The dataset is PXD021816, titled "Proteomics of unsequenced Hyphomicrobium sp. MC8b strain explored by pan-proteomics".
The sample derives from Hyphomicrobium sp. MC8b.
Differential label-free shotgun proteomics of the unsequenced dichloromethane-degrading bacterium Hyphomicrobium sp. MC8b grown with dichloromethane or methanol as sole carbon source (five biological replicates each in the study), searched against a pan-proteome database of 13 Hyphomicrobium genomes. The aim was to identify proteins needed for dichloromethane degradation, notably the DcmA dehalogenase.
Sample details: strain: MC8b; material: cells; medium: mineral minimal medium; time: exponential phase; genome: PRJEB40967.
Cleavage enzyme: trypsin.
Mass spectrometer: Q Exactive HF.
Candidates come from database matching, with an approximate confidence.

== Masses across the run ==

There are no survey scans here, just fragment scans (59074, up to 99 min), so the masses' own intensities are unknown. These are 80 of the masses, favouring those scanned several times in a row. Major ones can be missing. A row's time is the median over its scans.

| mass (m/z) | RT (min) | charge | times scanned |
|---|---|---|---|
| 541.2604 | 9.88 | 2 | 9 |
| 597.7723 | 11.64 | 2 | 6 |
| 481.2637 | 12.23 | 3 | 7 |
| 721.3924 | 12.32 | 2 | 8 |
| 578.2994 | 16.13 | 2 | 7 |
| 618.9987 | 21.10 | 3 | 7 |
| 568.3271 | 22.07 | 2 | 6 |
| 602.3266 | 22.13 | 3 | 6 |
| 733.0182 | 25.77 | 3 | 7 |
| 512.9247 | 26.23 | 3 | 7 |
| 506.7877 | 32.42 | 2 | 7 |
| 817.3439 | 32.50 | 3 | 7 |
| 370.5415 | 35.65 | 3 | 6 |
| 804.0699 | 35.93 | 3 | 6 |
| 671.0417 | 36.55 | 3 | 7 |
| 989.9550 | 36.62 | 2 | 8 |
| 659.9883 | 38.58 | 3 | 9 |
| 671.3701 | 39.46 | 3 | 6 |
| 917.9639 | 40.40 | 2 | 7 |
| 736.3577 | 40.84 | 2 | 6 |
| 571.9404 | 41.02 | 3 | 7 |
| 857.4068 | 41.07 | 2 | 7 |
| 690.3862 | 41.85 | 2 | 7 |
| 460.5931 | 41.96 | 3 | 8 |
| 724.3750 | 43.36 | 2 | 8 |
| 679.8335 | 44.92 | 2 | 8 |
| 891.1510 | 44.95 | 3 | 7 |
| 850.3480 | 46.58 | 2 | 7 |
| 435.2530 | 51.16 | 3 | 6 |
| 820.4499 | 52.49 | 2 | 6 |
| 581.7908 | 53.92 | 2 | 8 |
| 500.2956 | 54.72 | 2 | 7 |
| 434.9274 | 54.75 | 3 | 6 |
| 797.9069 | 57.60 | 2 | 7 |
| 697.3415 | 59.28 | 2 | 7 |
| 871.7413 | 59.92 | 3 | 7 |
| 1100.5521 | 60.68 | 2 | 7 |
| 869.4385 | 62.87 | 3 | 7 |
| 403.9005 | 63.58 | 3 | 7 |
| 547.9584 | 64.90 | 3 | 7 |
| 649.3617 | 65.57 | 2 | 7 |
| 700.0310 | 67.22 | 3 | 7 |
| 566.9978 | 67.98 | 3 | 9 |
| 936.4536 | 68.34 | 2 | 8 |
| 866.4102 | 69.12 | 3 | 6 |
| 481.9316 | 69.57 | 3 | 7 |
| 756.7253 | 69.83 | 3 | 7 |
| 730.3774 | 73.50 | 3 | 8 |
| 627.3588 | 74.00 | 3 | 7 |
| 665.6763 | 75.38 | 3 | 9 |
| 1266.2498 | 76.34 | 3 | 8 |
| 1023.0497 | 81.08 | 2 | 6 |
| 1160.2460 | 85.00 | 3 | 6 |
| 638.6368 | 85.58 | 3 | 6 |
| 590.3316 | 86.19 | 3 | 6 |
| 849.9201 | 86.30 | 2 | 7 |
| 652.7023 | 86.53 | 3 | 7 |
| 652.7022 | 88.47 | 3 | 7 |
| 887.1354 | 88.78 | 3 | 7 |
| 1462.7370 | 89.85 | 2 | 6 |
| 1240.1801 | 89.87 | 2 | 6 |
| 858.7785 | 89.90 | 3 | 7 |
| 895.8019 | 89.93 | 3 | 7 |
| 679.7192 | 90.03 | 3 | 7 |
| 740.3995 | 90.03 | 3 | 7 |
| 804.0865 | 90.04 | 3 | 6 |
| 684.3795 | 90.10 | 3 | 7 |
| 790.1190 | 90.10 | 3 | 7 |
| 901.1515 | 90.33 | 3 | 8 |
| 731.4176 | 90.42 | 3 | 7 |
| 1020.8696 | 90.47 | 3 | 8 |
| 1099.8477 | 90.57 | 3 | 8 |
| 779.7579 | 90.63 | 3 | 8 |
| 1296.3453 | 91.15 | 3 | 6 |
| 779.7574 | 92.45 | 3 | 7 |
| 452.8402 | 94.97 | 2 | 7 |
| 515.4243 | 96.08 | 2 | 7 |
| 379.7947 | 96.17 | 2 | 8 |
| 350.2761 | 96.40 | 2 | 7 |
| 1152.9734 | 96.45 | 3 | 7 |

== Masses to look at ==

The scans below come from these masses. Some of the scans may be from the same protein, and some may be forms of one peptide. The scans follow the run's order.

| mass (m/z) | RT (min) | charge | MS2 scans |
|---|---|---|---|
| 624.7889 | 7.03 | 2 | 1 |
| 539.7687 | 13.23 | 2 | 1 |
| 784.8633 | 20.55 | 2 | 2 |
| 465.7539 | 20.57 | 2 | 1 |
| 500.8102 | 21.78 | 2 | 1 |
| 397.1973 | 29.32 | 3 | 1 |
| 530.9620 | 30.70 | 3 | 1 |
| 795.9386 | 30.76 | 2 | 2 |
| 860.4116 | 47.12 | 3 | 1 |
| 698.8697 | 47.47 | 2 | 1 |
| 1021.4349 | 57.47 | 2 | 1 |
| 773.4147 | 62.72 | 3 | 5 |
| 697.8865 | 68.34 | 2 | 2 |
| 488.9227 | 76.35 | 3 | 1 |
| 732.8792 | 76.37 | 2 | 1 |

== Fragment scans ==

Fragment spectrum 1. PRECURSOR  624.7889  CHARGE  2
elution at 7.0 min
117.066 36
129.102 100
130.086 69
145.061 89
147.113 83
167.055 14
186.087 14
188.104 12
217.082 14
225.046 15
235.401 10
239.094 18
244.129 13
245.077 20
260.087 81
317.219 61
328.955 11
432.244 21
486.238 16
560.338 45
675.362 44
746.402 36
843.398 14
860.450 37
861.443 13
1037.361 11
Matches: {"SNDDAADKDGLK": "95%"}
Fragment annotation: y1-H2O (129.102) | y1-NH3 (130.086) | y1 (147.113) | int(DK) (244.129) | y3 (317.219) | y4 (432.244) | y5 (560.338) | y6 (675.362) | y7 (746.402)

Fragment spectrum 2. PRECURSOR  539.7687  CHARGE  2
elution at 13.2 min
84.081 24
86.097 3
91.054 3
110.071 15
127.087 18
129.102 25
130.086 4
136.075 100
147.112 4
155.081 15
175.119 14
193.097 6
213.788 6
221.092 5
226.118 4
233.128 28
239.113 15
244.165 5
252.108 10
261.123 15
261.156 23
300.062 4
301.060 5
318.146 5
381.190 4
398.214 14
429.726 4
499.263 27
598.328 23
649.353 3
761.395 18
Matches: {"YGPYVTHNK": "99%"}
Fragment annotation: imm K-NH3 (84.081) | imm H (110.071) | int(GP-CO) (127.087) | y1-H2O (129.102) | y1-NH3 (130.086) | imm Y (136.075) | y1 (147.112) | int(GP) (155.081) | a2 (193.097) | b2 (221.092) | int(PY-CO) (233.128) | int(TH) (239.113) | int(HN) (252.108) | int(PY) (261.123) | y2 (261.156) | b3 (318.146) | y3-NH3 (381.190) | y3 (398.214) | y7++ (429.726) | y4 (499.263) | y5 (598.328) | y6 (761.395)

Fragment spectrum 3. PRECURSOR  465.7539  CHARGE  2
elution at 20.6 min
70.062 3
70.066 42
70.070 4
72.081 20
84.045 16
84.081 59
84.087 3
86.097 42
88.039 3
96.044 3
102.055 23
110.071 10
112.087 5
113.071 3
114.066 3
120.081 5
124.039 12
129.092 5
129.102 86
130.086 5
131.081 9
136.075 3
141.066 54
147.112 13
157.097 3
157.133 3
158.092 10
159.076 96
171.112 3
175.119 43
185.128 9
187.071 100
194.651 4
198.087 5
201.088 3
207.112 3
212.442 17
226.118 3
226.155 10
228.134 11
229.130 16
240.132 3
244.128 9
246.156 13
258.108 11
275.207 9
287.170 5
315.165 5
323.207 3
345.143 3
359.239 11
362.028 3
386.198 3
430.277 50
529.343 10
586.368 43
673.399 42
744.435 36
Matches: {"GEASGVAIAR": "99%"}
Fragment annotation: imm V (72.081) | imm E-H2O (84.045) | imm L/I (86.097) | imm E (102.055) | imm R-NH3 (112.087) | int(GV-CO) (129.102) | int(GV) (157.097) | int(AI-CO) (157.133) | y1-NH3 (158.092) | a2 (159.076) | int(VA) (171.112) | y1 (175.119) | int(AI) (185.128) | b2 (187.071) | int(EA) (201.088) | int(SGV-H2O) (226.118) | int(GVA) (228.134) | y2-NH3 (229.130) | int(SGV) (244.128) | y2 (246.156) | b3 (258.108) | int(ASGV) (315.165) | b4 (345.143) | y3 (359.239) | y4 (430.277) | y5 (529.343) | y6 (586.368) | y7 (673.399) | y8 (744.435)

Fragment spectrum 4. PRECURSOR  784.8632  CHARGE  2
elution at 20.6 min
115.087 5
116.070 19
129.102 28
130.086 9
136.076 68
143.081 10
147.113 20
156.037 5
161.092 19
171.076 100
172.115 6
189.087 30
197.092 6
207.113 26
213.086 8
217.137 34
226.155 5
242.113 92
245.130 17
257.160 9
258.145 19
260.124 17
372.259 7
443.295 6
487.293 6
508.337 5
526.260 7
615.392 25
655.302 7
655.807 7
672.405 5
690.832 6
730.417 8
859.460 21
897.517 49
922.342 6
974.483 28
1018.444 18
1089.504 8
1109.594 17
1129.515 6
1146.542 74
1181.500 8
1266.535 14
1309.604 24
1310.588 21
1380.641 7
Matches: unidentified

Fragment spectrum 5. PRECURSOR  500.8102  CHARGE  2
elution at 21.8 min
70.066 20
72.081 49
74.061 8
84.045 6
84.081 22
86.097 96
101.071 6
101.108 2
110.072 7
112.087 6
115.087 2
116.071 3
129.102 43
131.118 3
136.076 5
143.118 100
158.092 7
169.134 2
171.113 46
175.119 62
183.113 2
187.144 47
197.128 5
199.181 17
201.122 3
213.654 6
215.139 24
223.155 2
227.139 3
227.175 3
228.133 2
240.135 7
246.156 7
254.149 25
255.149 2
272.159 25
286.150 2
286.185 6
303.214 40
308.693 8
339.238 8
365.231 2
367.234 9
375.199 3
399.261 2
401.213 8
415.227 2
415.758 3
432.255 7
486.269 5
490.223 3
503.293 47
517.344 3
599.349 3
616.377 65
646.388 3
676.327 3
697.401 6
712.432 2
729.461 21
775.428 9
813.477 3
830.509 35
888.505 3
Matches: {"AVTLIAEKR": "50%", "AVTLLAEKR": "50%"}
Fragment annotation (first sequence): imm V (72.081) | imm T (74.061) | imm E-H2O (84.045) | imm K-NH3 (84.081) | imm L/I (86.097) | imm K (101.108) | imm R-NH3 (112.087) | a2 (143.118) | y1-NH3 (158.092) | b2 (171.113) | y1 (175.119) | int(VT-H2O) (183.113) | int(TL-CO) (187.144) | int(TL-H2O) (197.128) | int(LI-CO) (199.181) | int(VT) (201.122) | int(TL) (215.139) | int(LI) (227.175) | b3-H2O (254.149) | b3 (272.159) | y2-NH3 (286.185) | y2 (303.214) | y5++ (308.693) | y6++ (365.231) | b4-H2O (367.234) | int(TLIA) (399.261) | y3-NH3 (415.227) | y7++ (415.758) | y3 (432.255) | y4-NH3 (486.269) | y4 (503.293) | y5-NH3 (599.349) | y5 (616.377) | y6-NH3 (712.432) | y6 (729.461) | y7-NH3 (813.477) | y7 (830.509)

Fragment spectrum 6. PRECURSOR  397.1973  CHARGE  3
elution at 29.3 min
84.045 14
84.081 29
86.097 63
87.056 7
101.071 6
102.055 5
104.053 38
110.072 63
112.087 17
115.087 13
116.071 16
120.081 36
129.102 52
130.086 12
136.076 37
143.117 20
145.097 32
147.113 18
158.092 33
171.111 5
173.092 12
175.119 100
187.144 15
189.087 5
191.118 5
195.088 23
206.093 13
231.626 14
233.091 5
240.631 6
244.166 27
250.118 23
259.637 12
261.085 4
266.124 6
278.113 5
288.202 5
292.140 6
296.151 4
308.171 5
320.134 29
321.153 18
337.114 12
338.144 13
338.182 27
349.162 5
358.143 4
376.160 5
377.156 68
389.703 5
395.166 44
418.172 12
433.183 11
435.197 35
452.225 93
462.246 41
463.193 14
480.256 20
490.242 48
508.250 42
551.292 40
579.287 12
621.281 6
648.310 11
Matches: {"EAHGLMVNYR": "99%"}
Fragment annotation: imm E-H2O (84.045) | imm L/I (86.097) | imm N (87.056) | a1 (102.055) | imm M (104.053) | imm H (110.072) | imm R-NH3 (112.087) | imm Y (136.076) | int(GL-CO) (143.117) | y1-NH3 (158.092) | int(GL) (171.111) | a2 (173.092) | y1 (175.119) | int(HG) (195.088) | int(NY-CO) (250.118) | int(AHG) (266.124) | int(NY) (278.113) | int(HGL) (308.171) | b3-H2O (320.134) | y2-NH3 (321.153) | b3 (338.144) | y2 (338.182) | b4-H2O (377.156) | y6-NH3++ (389.703) | b4 (395.166) | y3-NH3 (435.197) | y3 (452.225) | a5 (480.256) | b5-H2O (490.242) | b5 (508.250) | y4 (551.292) | b6-H2O (621.281)

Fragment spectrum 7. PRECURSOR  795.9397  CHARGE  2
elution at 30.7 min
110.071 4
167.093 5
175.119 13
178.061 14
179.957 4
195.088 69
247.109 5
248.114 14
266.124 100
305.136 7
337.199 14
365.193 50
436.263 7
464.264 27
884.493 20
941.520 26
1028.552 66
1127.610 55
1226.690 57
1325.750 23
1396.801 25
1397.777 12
Matches: {"GHAVVVSGPALQTGAAR": "99%"}
Fragment annotation: imm H (110.071) | a2 (167.093) | y1 (175.119) | b2 (195.088) | b3-H2O (248.114) | b3 (266.124) | a4 (337.199) | b4 (365.193) | b5 (464.264) | y9 (884.493) | y10 (941.520) | y11 (1028.552) | y12 (1127.610) | y13 (1226.690) | y14 (1325.750) | y15 (1396.801)

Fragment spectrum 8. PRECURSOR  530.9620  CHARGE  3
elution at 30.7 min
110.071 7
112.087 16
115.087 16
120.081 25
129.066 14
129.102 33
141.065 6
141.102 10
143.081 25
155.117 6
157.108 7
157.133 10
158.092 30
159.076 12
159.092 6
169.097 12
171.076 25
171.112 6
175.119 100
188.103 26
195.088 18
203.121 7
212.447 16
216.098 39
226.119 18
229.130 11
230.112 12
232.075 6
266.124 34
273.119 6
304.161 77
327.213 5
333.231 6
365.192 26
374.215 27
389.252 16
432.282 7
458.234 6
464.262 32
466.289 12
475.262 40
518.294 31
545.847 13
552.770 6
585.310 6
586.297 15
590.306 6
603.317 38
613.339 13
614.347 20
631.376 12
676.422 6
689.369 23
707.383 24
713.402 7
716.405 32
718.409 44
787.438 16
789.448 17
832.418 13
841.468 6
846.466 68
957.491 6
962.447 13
Same neutral mass as scan 7, in a different charge state and at about the same time. Shared peaks include that scan's b2, b3, b4, b5 and y1.
Matches: {"GHAVVVSGPALQTGAAR": "99%"}
Fragment annotation: imm H (110.071) | imm R-NH3 (112.087) | y1-H2O (157.108) | y1-NH3 (158.092) | y1 (175.119) | b2 (195.088) | int(GPA) (226.119) | y2-NH3 (229.130) | int(TGA) (230.112) | b3 (266.124) | b4 (365.192) | y4 (374.215) | y5-NH3 (458.234) | b5 (464.262) | y5 (475.262) | y6-H2O (585.310) | y6-NH3 (586.297) | y6 (603.317) | b8-H2O (689.369) | b8 (707.383) | y7 (716.405) | y8 (787.438)

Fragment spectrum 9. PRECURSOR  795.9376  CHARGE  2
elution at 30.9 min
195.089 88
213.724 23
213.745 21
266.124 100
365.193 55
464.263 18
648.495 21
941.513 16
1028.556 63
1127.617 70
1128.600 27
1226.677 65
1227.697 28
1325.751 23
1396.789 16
The same neutral mass as scan 8, in a different charge state and at about the same time. Shared peaks include scan 8's b2, b3, b4 and b5.
Matches: {"GHAVVVSGPALQTGAAR": "90%"}
Fragment annotation: b2 (195.089) | b3 (266.124) | b4 (365.193) | b5 (464.263) | y10 (941.513) | y11 (1028.556) | y12 (1127.617) | y13 (1226.677) | y14 (1325.751) | y15 (1396.789)

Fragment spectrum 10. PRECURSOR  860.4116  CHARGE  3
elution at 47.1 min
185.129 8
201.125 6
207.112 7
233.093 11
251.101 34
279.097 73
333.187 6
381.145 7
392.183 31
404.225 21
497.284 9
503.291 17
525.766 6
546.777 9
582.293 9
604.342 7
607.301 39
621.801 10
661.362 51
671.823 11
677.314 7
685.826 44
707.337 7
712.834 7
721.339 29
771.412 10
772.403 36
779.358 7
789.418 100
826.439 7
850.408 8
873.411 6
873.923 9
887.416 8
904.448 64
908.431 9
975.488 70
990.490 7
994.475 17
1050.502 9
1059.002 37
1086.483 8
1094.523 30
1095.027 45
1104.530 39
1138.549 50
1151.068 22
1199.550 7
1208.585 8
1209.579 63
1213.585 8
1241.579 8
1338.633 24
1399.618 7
Matches: {"YDLAEIERNHEAYAQDGTVAASR": "95%"}
Fragment annotation: int(LA) (185.129) | int(TV) (201.125) | a2 (251.101) | b2 (279.097) | y3 (333.187) | b3 (392.183) | y4 (404.225) | y5 (503.291) | y6 (604.342) | y7 (661.362) | b11-NH3++ (677.314) | b11++ (685.826) | b12-NH3++ (712.834) | b12++ (721.339) | y16++ (873.411) | y9-NH3 (887.416) | y9 (904.448) | y10 (975.488) | b8 (990.490) | y18++ (994.475) | y19-NH3++ (1050.502) | y19++ (1059.002) | y20++ (1094.523) | y20++ isotope (1095.027) | b9 (1104.530) | y11 (1138.549) | y21++ (1151.068) | y22-H2O++ (1199.550) | y22++ (1208.585) | y12 (1209.579) | b10 (1241.579) | y13 (1338.633)

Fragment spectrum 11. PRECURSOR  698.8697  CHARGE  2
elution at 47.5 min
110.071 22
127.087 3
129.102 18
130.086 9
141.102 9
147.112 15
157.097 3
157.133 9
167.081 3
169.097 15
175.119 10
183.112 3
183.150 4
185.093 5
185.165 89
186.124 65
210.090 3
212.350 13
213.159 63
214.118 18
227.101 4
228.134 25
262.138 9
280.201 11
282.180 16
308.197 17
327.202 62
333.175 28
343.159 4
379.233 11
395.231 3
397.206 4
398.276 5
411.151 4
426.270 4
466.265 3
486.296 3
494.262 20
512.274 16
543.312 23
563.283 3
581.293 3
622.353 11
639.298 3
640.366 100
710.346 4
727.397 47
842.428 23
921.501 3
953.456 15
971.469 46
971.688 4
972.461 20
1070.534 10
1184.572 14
Matches: {"VLNVEDSPPVAEK": "99%"}
Fragment annotation: y1-H2O (129.102) | y1-NH3 (130.086) | y1 (147.112) | int(SP-CO) (157.097) | int(SP-H2O) (167.081) | int(SP) (185.093) | a2 (185.165) | int(NV-CO) (186.124) | b2 (213.159) | int(NV) (214.118) | int(LN) (228.134) | b3 (327.202) | int(NVE) (343.159) | int(PVAE) (397.206) | a4 (398.276) | b4 (426.270) | int(PPVAE) (494.262) | y5 (543.312) | y6-H2O (622.353) | y6 (640.366) | y7 (727.397) | y8 (842.428) | y9-H2O (953.456) | y9 (971.469) | y10 (1070.534) | y11 (1184.572)

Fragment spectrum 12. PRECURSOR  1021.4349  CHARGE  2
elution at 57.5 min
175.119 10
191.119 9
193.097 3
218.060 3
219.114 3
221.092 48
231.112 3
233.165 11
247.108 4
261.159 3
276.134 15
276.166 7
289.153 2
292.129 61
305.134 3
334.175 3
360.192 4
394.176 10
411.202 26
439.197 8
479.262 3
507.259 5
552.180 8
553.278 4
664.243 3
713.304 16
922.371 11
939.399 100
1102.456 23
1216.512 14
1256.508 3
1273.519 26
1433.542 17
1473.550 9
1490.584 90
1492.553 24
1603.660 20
Matches: {"YGAFIGC[+57.0215]GNYPEC[+57.0215]NYTR": "99%"}
Fragment annotation: y1 (175.119) | int(AF-CO) (191.119) | a2 (193.097) | int(GC[+57.0215]) (218.060) | int(AF) (219.114) | b2 (221.092) | int(FI-CO) (233.165) | int(FI) (261.159) | int(GAF) (276.134) | y2 (276.166) | b3 (292.129) | a4 (411.202) | b4 (439.197) | y4 (553.278) | int(PEC[+57.0215]NY) (664.243) | y5 (713.304) | b9-H2O (922.371) | y7 (939.399) | y8 (1102.456) | y9 (1216.512) | y10-NH3 (1256.508) | y10 (1273.519) | y11 (1433.542) | y12-NH3 (1473.550) | y12 (1490.584)

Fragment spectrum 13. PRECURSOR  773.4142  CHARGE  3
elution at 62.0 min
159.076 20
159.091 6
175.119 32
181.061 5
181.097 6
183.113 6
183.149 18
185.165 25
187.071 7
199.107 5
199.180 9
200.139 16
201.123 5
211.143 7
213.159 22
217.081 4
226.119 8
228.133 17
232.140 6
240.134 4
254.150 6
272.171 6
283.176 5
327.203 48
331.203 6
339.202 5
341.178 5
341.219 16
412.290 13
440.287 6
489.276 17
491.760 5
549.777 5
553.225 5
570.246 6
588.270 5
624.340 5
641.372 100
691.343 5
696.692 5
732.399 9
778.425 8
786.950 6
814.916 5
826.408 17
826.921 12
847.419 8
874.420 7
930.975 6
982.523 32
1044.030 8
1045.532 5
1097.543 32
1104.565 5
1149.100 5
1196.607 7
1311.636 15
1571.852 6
Matches: no reliable match

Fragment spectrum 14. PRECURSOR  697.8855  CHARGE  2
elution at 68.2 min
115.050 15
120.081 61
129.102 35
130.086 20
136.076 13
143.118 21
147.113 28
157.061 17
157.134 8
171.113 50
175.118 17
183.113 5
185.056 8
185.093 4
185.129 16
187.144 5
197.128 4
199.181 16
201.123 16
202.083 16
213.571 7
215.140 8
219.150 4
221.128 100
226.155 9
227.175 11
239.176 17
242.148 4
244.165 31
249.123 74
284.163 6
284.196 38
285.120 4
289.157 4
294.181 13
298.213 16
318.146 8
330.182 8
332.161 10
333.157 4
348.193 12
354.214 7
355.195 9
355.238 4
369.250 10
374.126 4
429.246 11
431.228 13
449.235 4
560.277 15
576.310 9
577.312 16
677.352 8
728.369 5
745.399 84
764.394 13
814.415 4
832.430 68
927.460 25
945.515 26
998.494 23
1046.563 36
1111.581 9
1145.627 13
Matches: {"TFVTLSPAPSFAR with an M+1 precursor": "90%"}
Fragment annotation: imm F (120.081) | y1 (175.118) | int(VT-H2O) (183.113) | int(SP) (185.093) | int(TL-CO) (187.144) | int(TL-H2O) (197.128) | int(VT) (201.123) | int(TL) (215.140) | a2 (221.128) | b2 (249.123) | b3-H2O (330.182) | int(PSF) (332.161) | b3 (348.193) | b4-H2O (431.228) | b4 (449.235) | y5-NH3 (560.277) | y5 (577.312) | y7-NH3 (728.369) | y7 (745.399) | y8-H2O (814.415) | y8 (832.430) | y9 (945.515) | y10 (1046.563) | y11 (1145.627)

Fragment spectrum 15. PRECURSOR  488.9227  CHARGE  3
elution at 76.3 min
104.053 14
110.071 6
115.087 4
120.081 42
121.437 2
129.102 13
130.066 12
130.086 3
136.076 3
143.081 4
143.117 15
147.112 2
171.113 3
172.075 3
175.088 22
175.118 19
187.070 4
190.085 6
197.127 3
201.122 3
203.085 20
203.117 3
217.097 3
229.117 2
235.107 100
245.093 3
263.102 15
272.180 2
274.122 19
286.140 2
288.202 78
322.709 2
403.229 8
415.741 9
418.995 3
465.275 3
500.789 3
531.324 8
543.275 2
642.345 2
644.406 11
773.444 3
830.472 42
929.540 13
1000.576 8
Matches: {"DFMAAVGEIKDLR": "99%"}
Fragment annotation: imm M (104.053) | int(AA-CO) (115.087) | imm F (120.081) | int(AA) (143.081) | int(AV-CO) (143.117) | int(AV) (171.113) | int(MA-CO) (175.088) | y1 (175.118) | int(GE) (187.070) | int(DL-CO) (201.122) | int(MA) (203.085) | int(DL) (229.117) | a2 (235.107) | b2-H2O (245.093) | b2 (263.102) | int(MAA) (274.122) | int(VGE) (286.140) | y2 (288.202) | y5++ (322.709) | y3 (403.229) | y7++ (415.741) | y8++ (465.275) | y9++ (500.789) | y4 (531.324) | y5 (644.406) | y6 (773.444) | y7 (830.472) | y8 (929.540) | y9 (1000.576)

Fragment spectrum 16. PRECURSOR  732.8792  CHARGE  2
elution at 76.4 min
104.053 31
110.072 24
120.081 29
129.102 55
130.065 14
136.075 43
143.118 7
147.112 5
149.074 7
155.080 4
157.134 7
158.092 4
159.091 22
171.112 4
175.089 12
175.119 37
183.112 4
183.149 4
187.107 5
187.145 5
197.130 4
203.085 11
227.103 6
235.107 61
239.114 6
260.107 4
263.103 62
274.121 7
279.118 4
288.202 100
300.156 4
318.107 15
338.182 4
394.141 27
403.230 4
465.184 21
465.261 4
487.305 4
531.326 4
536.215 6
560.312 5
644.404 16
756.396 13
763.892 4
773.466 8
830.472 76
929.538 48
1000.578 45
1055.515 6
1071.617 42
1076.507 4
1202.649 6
Same neutral mass as scan 15, at another charge and at about the same time. The peaks in common include scan 15's y1, y2, y3, y4, y5, y7, y8 and y9.
Matches: {"DFMAAVGEIKDLR": "99%"}
Fragment annotation: imm M (104.053) | imm F (120.081) | int(AV-CO) (143.118) | y1-NH3 (158.092) | int(AV) (171.112) | int(MA-CO) (175.089) | y1 (175.119) | int(MA) (203.085) | a2 (235.107) | b2 (263.103) | int(MAA) (274.121) | int(FM) (279.118) | y2 (288.202) | int(GEI) (300.156) | b3 (394.141) | y3 (403.230) | b4 (465.184) | y4 (531.326) | b5 (536.215) | y5 (644.404) | y7 (830.472) | y8 (929.538) | y9 (1000.578) | y10 (1071.617) | y11 (1202.649)

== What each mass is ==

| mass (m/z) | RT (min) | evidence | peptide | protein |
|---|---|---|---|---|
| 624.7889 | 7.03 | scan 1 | SNDDAADKDGLK | - |
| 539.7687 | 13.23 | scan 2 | YGPYVTHNK | topA |
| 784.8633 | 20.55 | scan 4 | unknown | - |
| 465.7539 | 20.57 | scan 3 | GEASGVAIAR | Malonyl-CoA decarboxylase (N0BAZ1) |
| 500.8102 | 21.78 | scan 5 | AVTLIAEKR (I or L uncertain) | topA |
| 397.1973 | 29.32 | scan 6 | EAHGLMVNYR | Malonyl-CoA decarboxylase (N0BAZ1) |
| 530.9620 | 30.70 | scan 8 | GHAVVVSGPALQTGAAR | - |
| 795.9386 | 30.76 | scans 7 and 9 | GHAVVVSGPALQTGAAR | - |
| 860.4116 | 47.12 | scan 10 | YDLAEIERNHEAYAQDGTVAASR | Malonyl-CoA decarboxylase (N0BAZ1) |
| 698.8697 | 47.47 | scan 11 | VLNVEDSPPVAEK | - |
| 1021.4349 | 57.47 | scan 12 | YGAFIGC[+57.0215]GNYPEC[+57.0215]NYTR | topA |
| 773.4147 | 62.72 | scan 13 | unknown | - |
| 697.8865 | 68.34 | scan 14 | TFVTLSPAPSFAR with an M+1 precursor | Malonyl-CoA decarboxylase (N0BAZ1) |
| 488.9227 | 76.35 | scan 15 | DFMAAVGEIKDLR | topA |
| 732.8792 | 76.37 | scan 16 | DFMAAVGEIKDLR | topA |

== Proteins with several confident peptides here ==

- Scans 2, 5, 12, 15 and 16: 4 peptides of DNA topoisomerase 1 (topA, A0A1I7N176, Hyphomicrobium facile). These scans cover residues 577-589, 634-650, 776-784 and 820-828 of its 918 residues.
- Scans 3, 6, 10 and 14: 4 peptides of Malonyl-CoA decarboxylase (HYPDE_30108, N0BAZ1, Hyphomicrobium denitrificans). These scans cover residues 50-59, 299-311 and 408-440 of its 479 residues.